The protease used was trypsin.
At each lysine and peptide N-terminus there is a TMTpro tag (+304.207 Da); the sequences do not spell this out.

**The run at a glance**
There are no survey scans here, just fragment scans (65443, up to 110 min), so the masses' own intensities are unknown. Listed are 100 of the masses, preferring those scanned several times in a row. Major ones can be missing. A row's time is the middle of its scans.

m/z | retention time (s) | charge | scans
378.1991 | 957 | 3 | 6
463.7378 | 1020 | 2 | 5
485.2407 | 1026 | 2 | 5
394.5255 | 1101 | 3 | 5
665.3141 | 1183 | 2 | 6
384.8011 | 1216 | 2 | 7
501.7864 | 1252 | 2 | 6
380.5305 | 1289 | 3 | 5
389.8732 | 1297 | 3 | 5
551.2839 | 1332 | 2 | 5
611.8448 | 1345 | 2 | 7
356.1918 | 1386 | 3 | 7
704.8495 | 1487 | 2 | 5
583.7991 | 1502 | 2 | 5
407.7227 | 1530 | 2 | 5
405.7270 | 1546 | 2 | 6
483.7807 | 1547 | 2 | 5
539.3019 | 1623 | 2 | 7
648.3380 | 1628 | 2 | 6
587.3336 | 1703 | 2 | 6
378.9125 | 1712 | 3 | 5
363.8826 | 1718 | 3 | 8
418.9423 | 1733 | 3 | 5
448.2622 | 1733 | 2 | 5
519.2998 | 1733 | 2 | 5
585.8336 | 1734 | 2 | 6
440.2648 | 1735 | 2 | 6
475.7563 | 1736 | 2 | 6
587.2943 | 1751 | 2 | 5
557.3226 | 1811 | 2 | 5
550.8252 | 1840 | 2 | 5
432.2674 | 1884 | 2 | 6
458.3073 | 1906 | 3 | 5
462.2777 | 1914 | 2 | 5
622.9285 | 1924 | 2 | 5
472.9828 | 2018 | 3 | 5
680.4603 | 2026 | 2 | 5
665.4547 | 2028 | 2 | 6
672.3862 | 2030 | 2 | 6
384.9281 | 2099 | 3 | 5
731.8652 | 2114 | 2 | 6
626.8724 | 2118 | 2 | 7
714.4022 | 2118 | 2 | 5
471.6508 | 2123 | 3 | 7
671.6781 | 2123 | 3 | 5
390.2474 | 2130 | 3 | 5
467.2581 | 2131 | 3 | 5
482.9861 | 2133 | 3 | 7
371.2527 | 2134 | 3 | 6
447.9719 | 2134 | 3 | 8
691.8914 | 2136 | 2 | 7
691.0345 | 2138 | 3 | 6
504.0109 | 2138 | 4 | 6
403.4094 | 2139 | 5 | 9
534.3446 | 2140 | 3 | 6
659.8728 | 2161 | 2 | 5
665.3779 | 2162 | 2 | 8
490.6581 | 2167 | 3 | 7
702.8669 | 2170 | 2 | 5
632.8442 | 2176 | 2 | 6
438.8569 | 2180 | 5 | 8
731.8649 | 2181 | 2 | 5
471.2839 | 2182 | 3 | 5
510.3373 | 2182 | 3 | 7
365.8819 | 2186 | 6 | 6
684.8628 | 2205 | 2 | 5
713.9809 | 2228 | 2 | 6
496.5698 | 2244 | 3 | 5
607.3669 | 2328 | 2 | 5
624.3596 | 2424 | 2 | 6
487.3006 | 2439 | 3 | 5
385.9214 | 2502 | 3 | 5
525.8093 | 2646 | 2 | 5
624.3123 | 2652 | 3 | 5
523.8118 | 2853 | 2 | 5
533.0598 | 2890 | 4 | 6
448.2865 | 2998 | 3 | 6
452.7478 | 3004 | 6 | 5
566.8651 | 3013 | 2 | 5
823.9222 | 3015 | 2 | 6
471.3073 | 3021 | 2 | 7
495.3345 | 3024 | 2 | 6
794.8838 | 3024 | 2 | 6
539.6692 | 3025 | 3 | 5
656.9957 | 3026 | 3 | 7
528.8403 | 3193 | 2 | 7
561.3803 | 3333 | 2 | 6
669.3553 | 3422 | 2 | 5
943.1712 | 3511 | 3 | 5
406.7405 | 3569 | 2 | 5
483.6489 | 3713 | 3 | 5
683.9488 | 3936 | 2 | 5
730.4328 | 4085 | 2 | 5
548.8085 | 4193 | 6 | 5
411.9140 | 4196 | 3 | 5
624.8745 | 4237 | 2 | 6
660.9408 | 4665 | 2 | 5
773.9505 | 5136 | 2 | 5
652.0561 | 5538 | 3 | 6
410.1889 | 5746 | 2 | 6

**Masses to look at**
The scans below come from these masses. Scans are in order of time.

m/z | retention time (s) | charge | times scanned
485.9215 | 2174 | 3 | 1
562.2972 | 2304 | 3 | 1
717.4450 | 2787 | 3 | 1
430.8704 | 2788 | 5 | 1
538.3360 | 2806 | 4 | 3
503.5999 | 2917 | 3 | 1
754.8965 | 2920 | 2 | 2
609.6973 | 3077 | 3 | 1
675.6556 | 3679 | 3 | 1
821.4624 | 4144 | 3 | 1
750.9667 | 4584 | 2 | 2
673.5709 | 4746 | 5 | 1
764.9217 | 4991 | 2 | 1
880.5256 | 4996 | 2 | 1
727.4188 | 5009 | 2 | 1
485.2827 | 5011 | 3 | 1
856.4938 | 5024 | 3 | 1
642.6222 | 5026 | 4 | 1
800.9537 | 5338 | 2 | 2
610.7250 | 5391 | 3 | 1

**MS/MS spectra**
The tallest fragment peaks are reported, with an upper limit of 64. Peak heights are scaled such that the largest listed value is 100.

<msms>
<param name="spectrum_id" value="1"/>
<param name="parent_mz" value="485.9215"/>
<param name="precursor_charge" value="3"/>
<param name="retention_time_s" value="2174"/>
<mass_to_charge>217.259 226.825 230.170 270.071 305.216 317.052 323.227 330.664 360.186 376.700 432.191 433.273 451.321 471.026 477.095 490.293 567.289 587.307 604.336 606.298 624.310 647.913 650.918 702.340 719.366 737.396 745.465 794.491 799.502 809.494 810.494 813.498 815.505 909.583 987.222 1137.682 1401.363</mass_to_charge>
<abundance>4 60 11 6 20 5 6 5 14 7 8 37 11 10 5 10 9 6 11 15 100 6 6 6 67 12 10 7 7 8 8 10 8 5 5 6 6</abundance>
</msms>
Ion assignments:
y4: 567.289
y5 +G: 624.310
y6 +I: 737.396
b1 +Q: 433.273
b2 +G: 490.293
b3 +N: 604.336
b4 +D: 719.366
y5-H2O: 606.298
b3-NH3: 587.307
b4-NH3: 702.340
intact tag: 305.216
Candidate peptides:
  QGNDIGTQYR	almost certain, 99%

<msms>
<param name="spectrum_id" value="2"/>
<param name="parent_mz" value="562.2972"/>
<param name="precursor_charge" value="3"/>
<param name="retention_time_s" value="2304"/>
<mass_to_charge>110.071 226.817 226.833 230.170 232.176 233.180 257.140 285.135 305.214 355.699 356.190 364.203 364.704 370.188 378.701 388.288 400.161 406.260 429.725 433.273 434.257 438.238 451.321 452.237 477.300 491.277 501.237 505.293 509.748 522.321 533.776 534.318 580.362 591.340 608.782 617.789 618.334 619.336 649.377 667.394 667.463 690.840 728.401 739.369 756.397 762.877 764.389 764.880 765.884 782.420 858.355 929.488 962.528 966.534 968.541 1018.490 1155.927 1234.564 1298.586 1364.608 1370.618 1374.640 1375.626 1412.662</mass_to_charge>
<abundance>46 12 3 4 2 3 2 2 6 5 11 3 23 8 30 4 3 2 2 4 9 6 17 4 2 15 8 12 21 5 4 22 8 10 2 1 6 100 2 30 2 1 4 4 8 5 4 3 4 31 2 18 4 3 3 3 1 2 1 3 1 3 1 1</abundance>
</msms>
Ion assignments:
y1 +K: 451.321
y2 +E: 580.362
y3 +S: 667.394
y4 +D: 782.420
y5 +F: 929.488
y6(2+) +H: 533.776
y6(3+): 356.190
b1 +E: 434.257
b2 +A: 505.293
b3 +N: 619.336
b4 +H: 756.397
b4(2+): 378.701
b5(2+) +F: 452.237
b6 +D: 1018.490
b6(2+): 509.748
b8 +SE: 1234.564
b8(2+): 617.789
y3-H2O: 649.377
b4-NH3: 739.369
b4-NH3(2+): 370.188
b6-NH3(2+): 501.237
b8-H2O(2+): 608.782
a1: 406.260
a2: 477.300
a3: 591.340
a4: 728.401
HF-CO internal: 257.140
HF internal: 285.135
HFD internal: 400.161
H immonium: 110.071
intact tag: 305.214
Candidate peptides:
  EANHFDSEK	almost certain, 99%

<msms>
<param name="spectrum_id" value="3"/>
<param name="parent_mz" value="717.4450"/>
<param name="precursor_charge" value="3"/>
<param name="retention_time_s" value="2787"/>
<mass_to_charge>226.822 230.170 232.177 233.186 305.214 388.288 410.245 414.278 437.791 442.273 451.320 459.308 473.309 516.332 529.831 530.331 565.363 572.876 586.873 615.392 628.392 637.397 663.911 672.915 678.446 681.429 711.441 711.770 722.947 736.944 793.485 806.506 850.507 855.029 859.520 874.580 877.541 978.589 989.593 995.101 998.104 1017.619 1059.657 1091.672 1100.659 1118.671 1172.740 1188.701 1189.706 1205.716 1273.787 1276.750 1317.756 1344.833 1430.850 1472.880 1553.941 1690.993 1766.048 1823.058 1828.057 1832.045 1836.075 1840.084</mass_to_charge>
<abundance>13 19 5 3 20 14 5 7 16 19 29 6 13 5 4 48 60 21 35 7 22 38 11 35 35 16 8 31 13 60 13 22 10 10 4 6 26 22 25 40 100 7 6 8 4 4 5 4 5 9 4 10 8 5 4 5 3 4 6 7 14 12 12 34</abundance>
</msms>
Ion assignments:
y1 +K: 451.320
y2 +N: 565.363
y3 +I: 678.446
y4 +Q: 806.506
y5 +A: 877.541
y6 +T: 978.589
y7 +L: 1091.672
y8 +N: 1205.716
y9 +A: 1276.750
y10(2+) +K: 855.029
b1 +H: 442.273
b2 +K: 874.580
b2(2+): 437.791
b3(2+) +A: 473.309
b4 +N: 1059.657
b4(2+): 530.331
b5 +L: 1172.740
b5(2+): 586.873
b6 +T: 1273.787
b6(2+): 637.397
b7 +A: 1344.833
b7(2+): 672.915
b8 +Q: 1472.880
b8(2+): 736.944
b9(2+) +I: 793.485
b10(2+) +N: 850.507
b6-H2O(2+): 628.392
b7-H2O(2+): 663.911
a1: 414.278
prec-H2O(3+): 711.441
prec-NH3(3+): 711.770
intact tag: 305.214
Candidate peptides:
  HKANLTAQINK	almost certain, 99%

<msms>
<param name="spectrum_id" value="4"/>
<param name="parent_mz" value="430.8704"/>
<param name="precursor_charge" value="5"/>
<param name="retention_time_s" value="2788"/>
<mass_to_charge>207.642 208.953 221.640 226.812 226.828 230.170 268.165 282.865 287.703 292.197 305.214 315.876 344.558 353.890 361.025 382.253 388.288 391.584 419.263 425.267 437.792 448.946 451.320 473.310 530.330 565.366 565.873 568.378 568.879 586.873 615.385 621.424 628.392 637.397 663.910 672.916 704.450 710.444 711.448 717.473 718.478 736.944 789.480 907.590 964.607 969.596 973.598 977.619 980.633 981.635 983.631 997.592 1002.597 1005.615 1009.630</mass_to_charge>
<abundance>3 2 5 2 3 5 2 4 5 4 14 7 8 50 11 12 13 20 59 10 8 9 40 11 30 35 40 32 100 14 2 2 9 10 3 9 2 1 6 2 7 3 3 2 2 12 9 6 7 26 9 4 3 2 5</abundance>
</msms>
The same neutral mass as scan 3, in a different charge state and at about the same time. The peaks in common include scan 3's b3(2+), b4(2+), b5(2+), b6(2+), b7(2+), b8(2+), y1 and y2.
Ion assignments:
y1 +K: 451.320
y2 +N: 565.366
b1(2+) +H: 221.640
b2(2+) +K: 437.792
b2(3+): 292.197
b3(2+) +A: 473.310
b3(3+): 315.876
b4(2+) +N: 530.330
b4(3+): 353.890
b5(2+) +L: 586.873
b5(3+): 391.584
b6(2+) +T: 637.397
b6(3+): 425.267
b7(2+) +A: 672.916
b7(3+): 448.946
b8(2+) +Q: 736.944
y4-NH3: 789.480
b6-H2O(2+): 628.392
b7-H2O(2+): 663.910
intact tag: 305.214
Candidate peptides:
  HKANLTAQINK	almost certain, 99%

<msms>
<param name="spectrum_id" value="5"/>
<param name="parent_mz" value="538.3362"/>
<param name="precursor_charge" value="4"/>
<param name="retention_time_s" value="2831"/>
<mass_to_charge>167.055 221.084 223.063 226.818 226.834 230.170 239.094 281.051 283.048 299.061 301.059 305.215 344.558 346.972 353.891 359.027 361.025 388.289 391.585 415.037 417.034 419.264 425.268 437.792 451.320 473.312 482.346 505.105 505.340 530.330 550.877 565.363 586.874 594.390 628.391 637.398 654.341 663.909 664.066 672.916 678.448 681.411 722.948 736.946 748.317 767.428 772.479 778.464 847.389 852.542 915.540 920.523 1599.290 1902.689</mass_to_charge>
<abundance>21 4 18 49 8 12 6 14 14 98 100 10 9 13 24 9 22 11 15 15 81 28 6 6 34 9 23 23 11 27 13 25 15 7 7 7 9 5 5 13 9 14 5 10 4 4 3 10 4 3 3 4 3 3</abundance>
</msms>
The same neutral mass as scan 4, at another charge. The peaks in common include scan 4's b5(2+), b5(3+), b6(2+), b6(3+), b7(2+), b8(2+), y1 and y2.
Ion assignments:
y1 +K: 451.320
y2 +N: 565.363
y3 +I: 678.448
b2(2+) +HK: 437.792
b3(2+) +A: 473.312
b4(2+) +N: 530.330
b4(3+): 353.891
b5(2+) +L: 586.874
b5(3+): 391.585
b6(2+) +T: 637.398
b6(3+): 425.268
b7(2+) +A: 672.916
b8(2+) +Q: 736.946
b6-H2O(2+): 628.391
b7-H2O(2+): 663.909
intact tag: 305.215
Candidate peptides:
  HKANLTAQINK	almost certain, 99%

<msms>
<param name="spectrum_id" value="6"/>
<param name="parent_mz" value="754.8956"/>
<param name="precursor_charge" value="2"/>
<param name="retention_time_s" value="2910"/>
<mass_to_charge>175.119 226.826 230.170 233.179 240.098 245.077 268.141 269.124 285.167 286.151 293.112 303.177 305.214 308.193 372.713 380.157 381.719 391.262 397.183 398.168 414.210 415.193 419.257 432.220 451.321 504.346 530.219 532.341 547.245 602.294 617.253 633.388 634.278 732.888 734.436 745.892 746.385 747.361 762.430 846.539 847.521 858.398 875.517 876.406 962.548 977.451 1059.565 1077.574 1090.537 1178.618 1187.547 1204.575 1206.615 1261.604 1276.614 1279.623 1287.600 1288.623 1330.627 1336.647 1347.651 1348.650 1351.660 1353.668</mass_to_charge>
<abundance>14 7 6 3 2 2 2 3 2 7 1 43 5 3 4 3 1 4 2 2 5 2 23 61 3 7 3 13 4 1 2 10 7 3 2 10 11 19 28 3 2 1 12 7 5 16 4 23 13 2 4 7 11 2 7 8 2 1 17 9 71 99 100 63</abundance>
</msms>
Ion assignments:
y1 +R: 175.119
y2 +Q: 303.177
y3 +E: 432.220
y4 +D: 547.245
y5 +S: 634.278
y6 +L: 747.361
y7 +E: 876.406
y8 +T: 977.451
y9 +I: 1090.537
b1 +N: 419.257
b2 +I: 532.341
b3 +T: 633.388
b4 +E: 762.430
b5 +L: 875.517
b6 +S: 962.548
b7 +D: 1077.574
b8 +E: 1206.615
y2-H2O: 285.167
y2-NH3: 286.151
y3-H2O: 414.210
y3-NH3: 415.193
y4-NH3: 530.219
y5-NH3: 617.253
y7-H2O: 858.398
b7-H2O: 1059.565
a1: 391.262
a2: 504.346
a4: 734.436
a5: 847.521
a8: 1178.618
prec-H2O(2+): 745.892
prec-NH3(2+): 746.385
DE internal: 245.077
intact tag: 305.214
Candidate peptides:
  NITELSDEQR	almost certain, 99%

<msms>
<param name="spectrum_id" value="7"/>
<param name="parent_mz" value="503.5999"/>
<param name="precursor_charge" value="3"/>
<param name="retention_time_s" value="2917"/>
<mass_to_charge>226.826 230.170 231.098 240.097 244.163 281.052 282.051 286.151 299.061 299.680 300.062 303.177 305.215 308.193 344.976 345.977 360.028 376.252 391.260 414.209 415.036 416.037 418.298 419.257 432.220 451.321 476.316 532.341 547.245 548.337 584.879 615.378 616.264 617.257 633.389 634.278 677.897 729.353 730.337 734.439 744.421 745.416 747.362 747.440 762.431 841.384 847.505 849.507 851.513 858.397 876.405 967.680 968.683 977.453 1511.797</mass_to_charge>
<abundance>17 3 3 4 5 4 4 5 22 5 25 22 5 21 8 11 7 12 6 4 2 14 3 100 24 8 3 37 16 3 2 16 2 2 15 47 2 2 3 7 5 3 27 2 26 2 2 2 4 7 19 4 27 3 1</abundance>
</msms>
The same neutral mass as scan 6, at another charge and at about the same time. Shared peaks include that scan's b4, y2, y3, y4, y5, y6, y7 and y8.
Ion assignments:
y2 +QR: 303.177
y3 +E: 432.220
y4 +D: 547.245
y5 +S: 634.278
y6 +L: 747.362
y7 +E: 876.405
y8 +T: 977.453
b1 +N: 419.257
b2 +I: 532.341
b3 +T: 633.389
b4 +E: 762.431
y2-NH3: 286.151
y3-H2O: 414.209
y5-H2O: 616.264
y5-NH3: 617.257
y6-H2O: 729.353
y6-NH3: 730.337
y7-H2O: 858.397
b3-H2O: 615.378
b4-H2O: 744.421
a1: 391.260
a4: 734.439
TE internal: 231.098
intact tag: 305.215
Candidate peptides:
  NITELSDEQR	almost certain, 99%

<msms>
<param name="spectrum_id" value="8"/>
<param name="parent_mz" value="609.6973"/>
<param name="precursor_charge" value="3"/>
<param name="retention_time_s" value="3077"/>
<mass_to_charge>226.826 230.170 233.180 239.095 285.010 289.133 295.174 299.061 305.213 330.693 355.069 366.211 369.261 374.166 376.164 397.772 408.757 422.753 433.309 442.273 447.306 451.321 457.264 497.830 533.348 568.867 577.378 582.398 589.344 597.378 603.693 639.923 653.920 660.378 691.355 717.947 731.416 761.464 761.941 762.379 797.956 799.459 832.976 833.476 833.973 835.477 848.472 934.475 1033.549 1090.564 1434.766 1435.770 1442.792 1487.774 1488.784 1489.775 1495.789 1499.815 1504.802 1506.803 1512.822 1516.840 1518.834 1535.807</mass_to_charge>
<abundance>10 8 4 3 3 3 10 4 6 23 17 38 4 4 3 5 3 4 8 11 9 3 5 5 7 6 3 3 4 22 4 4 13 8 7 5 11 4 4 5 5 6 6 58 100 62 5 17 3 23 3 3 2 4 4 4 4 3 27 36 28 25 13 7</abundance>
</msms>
Ion assignments:
y6: 691.355
y9 +TAA: 934.475
y10 +V: 1033.549
y11 +G: 1090.564
b1(2+) +K: 369.261
b2(2+) +G: 397.772
b3(2+) +V: 447.306
b4(2+) +T: 497.830
b5(2+) +A: 533.348
b6(2+) +A: 568.867
b7(2+) +G: 597.378
b8(2+) +L: 653.920
b9(2+) +Q: 717.947
b10(2+) +S: 761.464
y2-NH3: 289.133
y3-NH3: 376.164
prec-H2O(3+): 603.693
intact tag: 305.213
Candidate peptides:
  KGVTAAGLQSMR	almost certain, 99%

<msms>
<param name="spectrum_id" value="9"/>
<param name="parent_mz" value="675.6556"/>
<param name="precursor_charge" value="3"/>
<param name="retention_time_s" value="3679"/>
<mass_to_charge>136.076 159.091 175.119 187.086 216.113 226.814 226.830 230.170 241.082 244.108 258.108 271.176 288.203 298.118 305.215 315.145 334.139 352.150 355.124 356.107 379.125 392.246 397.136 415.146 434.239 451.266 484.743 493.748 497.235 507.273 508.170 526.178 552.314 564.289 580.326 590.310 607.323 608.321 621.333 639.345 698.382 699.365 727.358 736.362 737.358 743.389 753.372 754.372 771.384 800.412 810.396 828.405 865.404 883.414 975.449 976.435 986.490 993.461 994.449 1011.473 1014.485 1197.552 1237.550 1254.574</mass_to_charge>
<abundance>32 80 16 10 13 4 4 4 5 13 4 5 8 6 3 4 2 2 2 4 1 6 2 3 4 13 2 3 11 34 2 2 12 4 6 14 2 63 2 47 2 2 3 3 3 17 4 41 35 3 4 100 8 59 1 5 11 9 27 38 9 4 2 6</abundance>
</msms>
Ion assignments:
y1 +R: 175.119
y2 +I: 288.203
y3 +Y: 451.266
y4 +T: 552.314
y5 +S: 639.345
y6 +D: 754.372
y7 +E: 883.414
y8 +Q: 1011.473
y9 +W: 1197.552
y10 +G: 1254.574
b1 +S: 392.246
b2 +D: 507.273
b3 +T: 608.321
b4 +Y: 771.384
b5 +G: 828.405
b6 +W: 1014.485
y2-NH3: 271.176
y3-NH3: 434.239
y5-H2O: 621.333
y6-H2O: 736.362
y7-H2O: 865.404
y8-H2O: 993.461
y8-NH3: 994.449
y8-H2O(2+): 497.235
y10-NH3: 1237.550
b3-H2O: 590.310
b4-H2O: 753.372
b5-H2O: 810.396
a3: 580.326
a4: 743.389
a5: 800.412
a6: 986.490
GW-CO internal: 216.113
GW internal: 244.108
QE internal: 258.108
WQ internal: 315.145
STY-H2O internal: 334.139
STY internal: 352.150
Y immonium: 136.076
W immonium: 159.091
intact tag: 305.215
Candidate peptides:
  SDTYGWQEDSTYIR	almost certain, 99%

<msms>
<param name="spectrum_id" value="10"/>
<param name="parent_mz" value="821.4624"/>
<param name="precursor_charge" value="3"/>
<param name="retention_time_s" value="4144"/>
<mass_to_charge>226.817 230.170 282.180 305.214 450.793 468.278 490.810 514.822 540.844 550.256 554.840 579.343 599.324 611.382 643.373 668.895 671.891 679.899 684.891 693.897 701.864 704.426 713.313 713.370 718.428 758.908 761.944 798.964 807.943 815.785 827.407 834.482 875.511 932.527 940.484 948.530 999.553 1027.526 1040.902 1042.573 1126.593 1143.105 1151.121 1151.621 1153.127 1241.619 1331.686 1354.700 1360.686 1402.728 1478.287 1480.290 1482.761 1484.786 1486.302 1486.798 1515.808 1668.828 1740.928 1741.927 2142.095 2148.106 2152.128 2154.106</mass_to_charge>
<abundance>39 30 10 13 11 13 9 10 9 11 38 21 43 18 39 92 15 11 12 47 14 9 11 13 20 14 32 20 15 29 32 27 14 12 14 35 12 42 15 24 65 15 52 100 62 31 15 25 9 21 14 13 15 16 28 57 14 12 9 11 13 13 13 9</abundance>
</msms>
Ion assignments:
y6: 599.324
y7 +N: 713.370
y8 +N: 827.407
y9 +I: 940.484
y10 +S: 1027.526
y11 +V: 1126.593
y12 +D: 1241.619
y13 +L: 1354.700
y14 +Q: 1482.761
y15 +W: 1668.828
b3(2+) +GKW: 490.810
b4(2+) +Q: 554.840
b5(2+) +L: 611.382
b6(2+) +D: 668.895
b7(2+) +V: 718.428
b8(2+) +S: 761.944
b10(2+) +IN: 875.511
b11(2+) +N: 932.527
prec-NH3(3+): 815.785
intact tag: 305.214
Candidate peptides:
  GKWQLDVSINNPAANAR	almost certain, 99%

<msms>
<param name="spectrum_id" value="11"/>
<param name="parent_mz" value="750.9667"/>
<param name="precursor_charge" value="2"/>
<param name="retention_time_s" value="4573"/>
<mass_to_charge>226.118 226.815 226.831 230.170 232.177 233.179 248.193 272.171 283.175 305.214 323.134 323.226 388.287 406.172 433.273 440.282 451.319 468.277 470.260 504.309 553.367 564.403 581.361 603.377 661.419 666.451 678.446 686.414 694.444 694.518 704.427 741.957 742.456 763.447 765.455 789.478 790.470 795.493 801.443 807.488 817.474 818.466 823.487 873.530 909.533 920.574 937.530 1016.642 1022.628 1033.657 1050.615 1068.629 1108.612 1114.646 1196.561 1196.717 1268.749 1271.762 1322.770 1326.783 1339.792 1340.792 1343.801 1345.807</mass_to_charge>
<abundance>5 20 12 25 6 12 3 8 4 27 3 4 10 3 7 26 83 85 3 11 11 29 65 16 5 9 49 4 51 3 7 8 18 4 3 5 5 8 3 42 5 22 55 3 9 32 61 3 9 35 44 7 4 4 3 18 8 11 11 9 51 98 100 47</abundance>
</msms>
Ion assignments:
y1 +K: 451.319
y2 +I: 564.403
y3 +N: 678.446
y4 +E: 807.488
y5 +L: 920.574
y6 +L: 1033.657
b1 +Y: 468.277
b2 +L: 581.361
b3 +L: 694.444
b4 +E: 823.487
b5 +N: 937.530
b6 +I: 1050.615
y3-NH3: 661.419
y4-H2O: 789.478
a1: 440.282
a2: 553.367
a3: 666.451
a4: 795.493
a5: 909.533
prec-H2O(2+): 741.957
prec-NH3(2+): 742.456
LLEN internal: 470.260
intact tag: 305.214
Candidate peptides:
  YLLENIK	almost certain, 99%

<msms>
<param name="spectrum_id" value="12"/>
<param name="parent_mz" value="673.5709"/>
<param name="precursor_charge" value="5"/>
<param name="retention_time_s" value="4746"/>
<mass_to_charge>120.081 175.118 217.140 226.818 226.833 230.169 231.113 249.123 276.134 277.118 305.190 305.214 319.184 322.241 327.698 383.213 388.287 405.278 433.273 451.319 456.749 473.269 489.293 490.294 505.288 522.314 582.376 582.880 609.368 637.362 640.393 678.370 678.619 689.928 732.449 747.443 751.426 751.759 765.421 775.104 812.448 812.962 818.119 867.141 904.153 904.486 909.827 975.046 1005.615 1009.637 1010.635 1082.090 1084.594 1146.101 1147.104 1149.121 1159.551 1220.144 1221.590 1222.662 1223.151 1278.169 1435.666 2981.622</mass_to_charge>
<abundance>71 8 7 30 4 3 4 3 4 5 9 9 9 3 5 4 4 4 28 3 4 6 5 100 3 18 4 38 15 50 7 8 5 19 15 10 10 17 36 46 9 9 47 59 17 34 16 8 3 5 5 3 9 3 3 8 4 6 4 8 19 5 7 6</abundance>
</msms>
Ion assignments:
y1 +R: 175.118
y4 +PHI: 522.314
y6 +PL: 732.449
y7(2+) +K: 582.880
y8(2+) +D: 640.393
y9(2+) +V: 689.928
y10(2+) +D: 747.443
y11(2+) +M: 812.962
y14(2+) +PQV: 975.046
y16(3+) +FR: 751.426
y17(3+) +A: 775.104
y18(3+) +E: 818.119
y19(3+) +F: 867.141
y20(3+) +Q: 909.827
b1 +Q: 433.273
b2 +G: 490.294
b3 +F: 637.362
b4 +Q: 765.421
y4-NH3: 505.288
b2-NH3: 473.269
a1: 405.278
a3: 609.368
FE-CO internal: 249.123
FQ internal: 276.134
FE internal: 277.118
F immonium: 120.081
intact tag: 305.214
y16(3+)+i: 751.759
Candidate peptides:
  QGFQFEAFRPQVMDVDKPLPHIR	almost certain, 99%

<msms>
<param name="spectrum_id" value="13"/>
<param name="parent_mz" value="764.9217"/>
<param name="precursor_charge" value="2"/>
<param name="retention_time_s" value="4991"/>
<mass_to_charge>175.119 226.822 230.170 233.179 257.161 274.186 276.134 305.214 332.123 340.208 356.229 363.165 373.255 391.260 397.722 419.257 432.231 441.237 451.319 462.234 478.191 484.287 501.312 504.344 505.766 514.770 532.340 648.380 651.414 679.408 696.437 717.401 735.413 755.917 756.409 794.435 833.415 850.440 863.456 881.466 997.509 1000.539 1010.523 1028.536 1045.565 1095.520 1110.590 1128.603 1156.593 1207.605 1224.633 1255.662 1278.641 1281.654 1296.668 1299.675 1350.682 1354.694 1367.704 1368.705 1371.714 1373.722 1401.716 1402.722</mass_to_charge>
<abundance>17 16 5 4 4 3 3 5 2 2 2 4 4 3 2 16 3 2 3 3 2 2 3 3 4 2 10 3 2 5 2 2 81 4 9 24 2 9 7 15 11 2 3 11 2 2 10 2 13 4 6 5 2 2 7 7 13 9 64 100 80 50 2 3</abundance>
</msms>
Ion assignments:
y1 +R: 175.119
y2 +V: 274.186
y3 +V: 373.255
y4 +Q: 501.312
y5 +F: 648.380
y6 +S: 735.413
y7 +D: 850.440
y8 +F: 997.509
y9 +L: 1110.590
b1 +N: 419.257
b2 +L: 532.340
b3 +F: 679.408
b4 +D: 794.435
b5 +S: 881.466
b6 +F: 1028.536
b7 +Q: 1156.593
b8 +V: 1255.662
y2-NH3: 257.161
y3-NH3: 356.229
y4-NH3: 484.287
y6-H2O: 717.401
y7-NH3: 833.415
b5-H2O: 863.456
b6-H2O: 1010.523
a1: 391.260
a2: 504.344
a3: 651.414
a6: 1000.539
a7: 1128.603
prec-H2O(2+): 755.917
prec-NH3(2+): 756.409
FQ internal: 276.134
SFQ internal: 363.165
SFQV internal: 462.234
DSFQ internal: 478.191
intact tag: 305.214
Candidate peptides:
  NLFDSFQVVR	almost certain, 99%

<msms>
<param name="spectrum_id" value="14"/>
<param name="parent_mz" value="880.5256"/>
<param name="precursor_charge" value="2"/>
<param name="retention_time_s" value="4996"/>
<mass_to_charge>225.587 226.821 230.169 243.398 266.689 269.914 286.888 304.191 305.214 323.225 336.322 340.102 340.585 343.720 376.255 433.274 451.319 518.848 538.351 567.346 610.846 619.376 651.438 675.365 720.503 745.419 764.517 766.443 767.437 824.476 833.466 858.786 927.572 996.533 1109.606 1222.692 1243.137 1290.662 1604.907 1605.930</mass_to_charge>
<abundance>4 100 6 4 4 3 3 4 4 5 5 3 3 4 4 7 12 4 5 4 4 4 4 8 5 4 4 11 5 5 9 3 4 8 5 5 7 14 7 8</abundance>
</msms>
Ion assignments:
y1 +K: 451.319
y2 +S: 538.351
y3 +I: 651.438
y4 +L: 764.517
y5 +Y: 927.572
b1 +Q: 433.274
b3 +SV: 619.376
b5 +VD: 833.466
b6 +Y: 996.533
b7 +L: 1109.606
b8 +I: 1222.692
intact tag: 305.214
Candidate peptides:
  QSVVDYLISK	almost certain, 99%

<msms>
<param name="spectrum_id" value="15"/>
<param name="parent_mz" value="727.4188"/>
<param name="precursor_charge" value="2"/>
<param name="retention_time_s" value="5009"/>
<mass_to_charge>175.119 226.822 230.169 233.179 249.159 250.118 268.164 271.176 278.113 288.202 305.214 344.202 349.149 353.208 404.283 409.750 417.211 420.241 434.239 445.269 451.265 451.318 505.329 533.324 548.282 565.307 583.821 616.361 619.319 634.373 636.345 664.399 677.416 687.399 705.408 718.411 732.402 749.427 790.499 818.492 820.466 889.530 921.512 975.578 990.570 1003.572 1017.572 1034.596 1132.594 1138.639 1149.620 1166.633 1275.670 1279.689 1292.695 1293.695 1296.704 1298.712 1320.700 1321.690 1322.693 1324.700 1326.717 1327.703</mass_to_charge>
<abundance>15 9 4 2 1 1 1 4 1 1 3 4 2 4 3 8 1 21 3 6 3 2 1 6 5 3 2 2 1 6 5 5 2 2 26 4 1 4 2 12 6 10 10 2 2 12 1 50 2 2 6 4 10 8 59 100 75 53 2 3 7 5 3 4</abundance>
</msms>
Ion assignments:
y1 +R: 175.119
y2 +L: 288.202
y3 +Y: 451.265
y4 +N: 565.307
y5 +A: 636.345
y6 +L: 749.427
y7 +A: 820.466
y8 +T: 921.512
y9 +I: 1034.596
b1 +D: 420.241
b2 +I: 533.324
b3 +T: 634.373
b4 +A: 705.408
b5 +L: 818.492
b6 +A: 889.530
b7 +N: 1003.572
b8 +Y: 1166.633
y2-NH3: 271.176
y3-NH3: 434.239
y4-NH3: 548.282
y5-NH3: 619.319
y6-NH3: 732.402
y9-NH3: 1017.572
b3-H2O: 616.361
b4-H2O: 687.399
a2: 505.329
a4: 677.416
a5: 790.499
a7: 975.578
a8: 1138.639
prec-H2O(2+): 718.411
ANY internal: 349.149
intact tag: 305.214
Candidate peptides:
  DITALANYLR	almost certain, 99%

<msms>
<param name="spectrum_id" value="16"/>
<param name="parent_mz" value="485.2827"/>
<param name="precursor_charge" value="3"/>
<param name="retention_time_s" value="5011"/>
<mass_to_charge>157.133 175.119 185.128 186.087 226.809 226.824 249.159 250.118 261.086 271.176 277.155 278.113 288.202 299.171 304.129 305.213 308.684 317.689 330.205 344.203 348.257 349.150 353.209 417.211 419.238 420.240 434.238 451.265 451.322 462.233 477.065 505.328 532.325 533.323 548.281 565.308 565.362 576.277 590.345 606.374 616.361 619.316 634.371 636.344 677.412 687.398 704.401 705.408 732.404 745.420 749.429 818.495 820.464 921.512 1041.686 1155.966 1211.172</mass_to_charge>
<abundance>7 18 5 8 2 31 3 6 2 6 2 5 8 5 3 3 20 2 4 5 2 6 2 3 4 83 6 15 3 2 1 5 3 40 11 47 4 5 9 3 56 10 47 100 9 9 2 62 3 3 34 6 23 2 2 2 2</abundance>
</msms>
The same neutral mass as scan 15, at another charge and at about the same time. Recurring here: scan 15's y1, y2, y3, y4, y5, y6, y7 and y8.
Ion assignments:
y1 +R: 175.119
y2 +L: 288.202
y3 +Y: 451.265
y4 +N: 565.308
y5 +A: 636.344
y6 +L: 749.429
y7 +A: 820.464
y8 +T: 921.512
b1 +D: 420.240
b2 +I: 533.323
b3 +T: 634.371
b4 +A: 705.408
b5 +L: 818.495
y2-NH3: 271.176
y3-NH3: 434.238
y4-NH3: 548.281
y5-NH3: 619.316
y6-NH3: 732.404
b3-H2O: 616.361
b4-H2O: 687.398
a2: 505.328
a3: 606.374
a4: 677.412
AL-CO internal: 157.133
AL internal: 185.128
AN internal: 186.087
YL-CO internal: 249.159
NY-CO internal: 250.118
YL internal: 277.155
NY internal: 278.113
LAN internal: 299.171
ANY internal: 349.150
LANY internal: 462.233
intact tag: 305.213
Candidate peptides:
  DITALANYLR	almost certain, 99%

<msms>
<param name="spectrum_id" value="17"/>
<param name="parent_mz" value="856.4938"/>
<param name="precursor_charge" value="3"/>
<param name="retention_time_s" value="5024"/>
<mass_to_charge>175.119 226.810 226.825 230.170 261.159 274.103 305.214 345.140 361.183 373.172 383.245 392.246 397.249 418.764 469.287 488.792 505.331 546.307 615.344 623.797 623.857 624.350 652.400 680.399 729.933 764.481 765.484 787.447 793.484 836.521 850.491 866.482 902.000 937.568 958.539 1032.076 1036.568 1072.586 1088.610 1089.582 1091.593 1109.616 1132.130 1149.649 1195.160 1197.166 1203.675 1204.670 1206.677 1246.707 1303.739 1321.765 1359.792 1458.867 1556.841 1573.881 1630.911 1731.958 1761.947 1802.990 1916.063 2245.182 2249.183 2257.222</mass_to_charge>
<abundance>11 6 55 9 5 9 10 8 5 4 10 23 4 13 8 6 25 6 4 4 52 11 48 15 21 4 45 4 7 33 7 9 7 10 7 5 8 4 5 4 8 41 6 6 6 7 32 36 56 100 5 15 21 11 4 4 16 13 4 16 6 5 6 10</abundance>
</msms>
Ion assignments:
y1 +R: 175.119
y3 +GE: 361.183
y4 +K: 793.484
y4(2+): 397.249
y6 +NE: 1036.568
y7 +L: 1149.649
y8 +P: 1246.707
y8(2+): 623.857
y9 +L: 1359.792
y9(2+): 680.399
y10 +V: 1458.867
y10(2+): 729.933
y11 +D: 1573.881
y11(2+): 787.447
y12 +G: 1630.911
y13 +T: 1731.958
y13(2+): 866.482
y14 +A: 1802.990
y14(2+): 902.000
y15 +L: 1916.063
y15(2+): 958.539
y16(2+) +F: 1032.076
y17(2+) +L: 1088.610
b1 +S: 392.246
b2 +L: 505.331
b3 +F: 652.400
b4 +L: 765.484
b5 +A: 836.521
b6 +T: 937.568
b8 +GD: 1109.616
b10 +VL: 1321.765
y8-NH3(2+): 615.344
prec-H2O(3+): 850.491
LF internal: 261.159
TGD internal: 274.103
ATGD internal: 345.140
TGDV internal: 373.172
intact tag: 305.214
Candidate peptides:
  SLFLATGDVLPLNEKGER	almost certain, 99%

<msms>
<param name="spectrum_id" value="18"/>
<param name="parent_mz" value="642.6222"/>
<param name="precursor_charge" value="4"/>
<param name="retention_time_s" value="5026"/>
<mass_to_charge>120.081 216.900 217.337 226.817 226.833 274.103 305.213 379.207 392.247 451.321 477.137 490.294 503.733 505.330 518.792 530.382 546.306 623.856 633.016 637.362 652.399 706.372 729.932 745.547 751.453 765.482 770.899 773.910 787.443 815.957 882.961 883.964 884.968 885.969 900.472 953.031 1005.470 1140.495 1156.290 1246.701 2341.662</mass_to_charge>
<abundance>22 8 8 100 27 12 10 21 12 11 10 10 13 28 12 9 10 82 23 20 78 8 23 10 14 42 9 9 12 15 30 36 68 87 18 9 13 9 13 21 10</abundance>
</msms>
Same neutral mass as scan 17, at another charge and at about the same time. Recurring here: that scan's b1, b2, b3, b4, y8, y8(2+), y10(2+) and y11(2+).
Ion assignments:
y6(2+): 518.792
y8 +PL: 1246.701
y8(2+): 623.856
y10(2+) +VL: 729.932
y11(2+) +D: 787.443
y12(2+) +G: 815.957
b1 +S: 392.247
b2 +L: 505.330
b3 +F: 652.399
b4 +L: 765.482
TGD internal: 274.103
F immonium: 120.081
intact tag: 305.213
Candidate peptides:
  SLFLATGDVLPLNEKGER	almost certain, 99%

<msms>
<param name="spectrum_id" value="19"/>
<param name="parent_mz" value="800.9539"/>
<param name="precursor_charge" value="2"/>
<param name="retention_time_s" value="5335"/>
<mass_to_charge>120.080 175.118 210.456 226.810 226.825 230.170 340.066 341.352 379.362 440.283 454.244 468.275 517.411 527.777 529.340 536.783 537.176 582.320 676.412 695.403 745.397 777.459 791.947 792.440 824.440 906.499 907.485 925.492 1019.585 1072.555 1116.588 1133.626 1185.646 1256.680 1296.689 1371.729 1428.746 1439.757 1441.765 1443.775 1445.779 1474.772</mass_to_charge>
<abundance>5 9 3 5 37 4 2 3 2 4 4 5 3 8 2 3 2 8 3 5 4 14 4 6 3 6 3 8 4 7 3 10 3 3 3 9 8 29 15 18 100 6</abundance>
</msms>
Ion assignments:
y1 +R: 175.118
y5: 529.340
y6 +F: 676.412
y7 +T: 777.459
y8 +E: 906.499
y9 +I: 1019.585
y10 +N: 1133.626
b1 +Y: 468.275
b2 +N: 582.320
b3 +I: 695.403
b4 +E: 824.440
b5 +T: 925.492
b6 +F: 1072.555
b7 +L: 1185.646
b8 +A: 1256.680
b5-H2O: 907.485
a1: 440.283
prec-H2O(2+): 791.947
prec-NH3(2+): 792.440
F immonium: 120.080
Candidate peptides:
  YNIETFLAAVR	almost certain, 99%

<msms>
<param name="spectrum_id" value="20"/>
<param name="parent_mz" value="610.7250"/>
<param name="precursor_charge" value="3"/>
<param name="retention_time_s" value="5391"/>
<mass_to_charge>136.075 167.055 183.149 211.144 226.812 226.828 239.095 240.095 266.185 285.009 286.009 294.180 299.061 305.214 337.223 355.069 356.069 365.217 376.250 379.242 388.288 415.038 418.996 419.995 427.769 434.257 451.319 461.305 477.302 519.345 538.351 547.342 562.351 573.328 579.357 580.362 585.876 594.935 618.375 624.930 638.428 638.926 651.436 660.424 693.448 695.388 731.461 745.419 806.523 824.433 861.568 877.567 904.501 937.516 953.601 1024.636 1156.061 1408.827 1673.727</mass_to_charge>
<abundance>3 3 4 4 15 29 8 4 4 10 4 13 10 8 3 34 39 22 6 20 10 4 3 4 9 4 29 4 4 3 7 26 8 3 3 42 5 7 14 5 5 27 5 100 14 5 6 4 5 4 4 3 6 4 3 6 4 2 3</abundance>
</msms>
Ion assignments:
y1 +K: 451.319
y2 +E: 580.362
y3 +L: 693.448
y4 +L: 806.523
y5 +A: 877.567
y8(2+) +PPV: 585.876
b1 +E: 434.257
b2 +L: 547.342
b3 +L: 660.424
b6 +PPV: 953.601
b7 +A: 1024.636
y2-H2O: 562.351
a2: 519.345
PPV internal: 294.180
PPVA internal: 365.217
intact tag: 305.214
Candidate peptides:
  ELLPPVALLEK	almost certain, 99%

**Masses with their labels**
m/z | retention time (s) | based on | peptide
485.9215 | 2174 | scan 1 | QGNDIGTQYR
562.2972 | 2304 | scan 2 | EANHFDSEK
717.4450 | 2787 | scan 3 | HKANLTAQINK
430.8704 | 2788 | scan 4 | HKANLTAQINK
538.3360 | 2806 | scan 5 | HKANLTAQINK
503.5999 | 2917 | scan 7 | NITELSDEQR
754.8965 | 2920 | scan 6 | NITELSDEQR
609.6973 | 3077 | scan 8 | KGVTAAGLQSMR
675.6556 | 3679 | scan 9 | SDTYGWQEDSTYIR
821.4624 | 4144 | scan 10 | GKWQLDVSINNPAANAR
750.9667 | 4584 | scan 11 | YLLENIK
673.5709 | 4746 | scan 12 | QGFQFEAFRPQVMDVDKPLPHIR
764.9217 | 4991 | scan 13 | NLFDSFQVVR
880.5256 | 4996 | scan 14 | QSVVDYLISK
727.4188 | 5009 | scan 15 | DITALANYLR
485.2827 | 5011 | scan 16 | DITALANYLR
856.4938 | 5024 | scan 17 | SLFLATGDVLPLNEKGER
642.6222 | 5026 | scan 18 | SLFLATGDVLPLNEKGER
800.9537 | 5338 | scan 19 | YNIETFLAAVR
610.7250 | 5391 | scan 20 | ELLPPVALLEK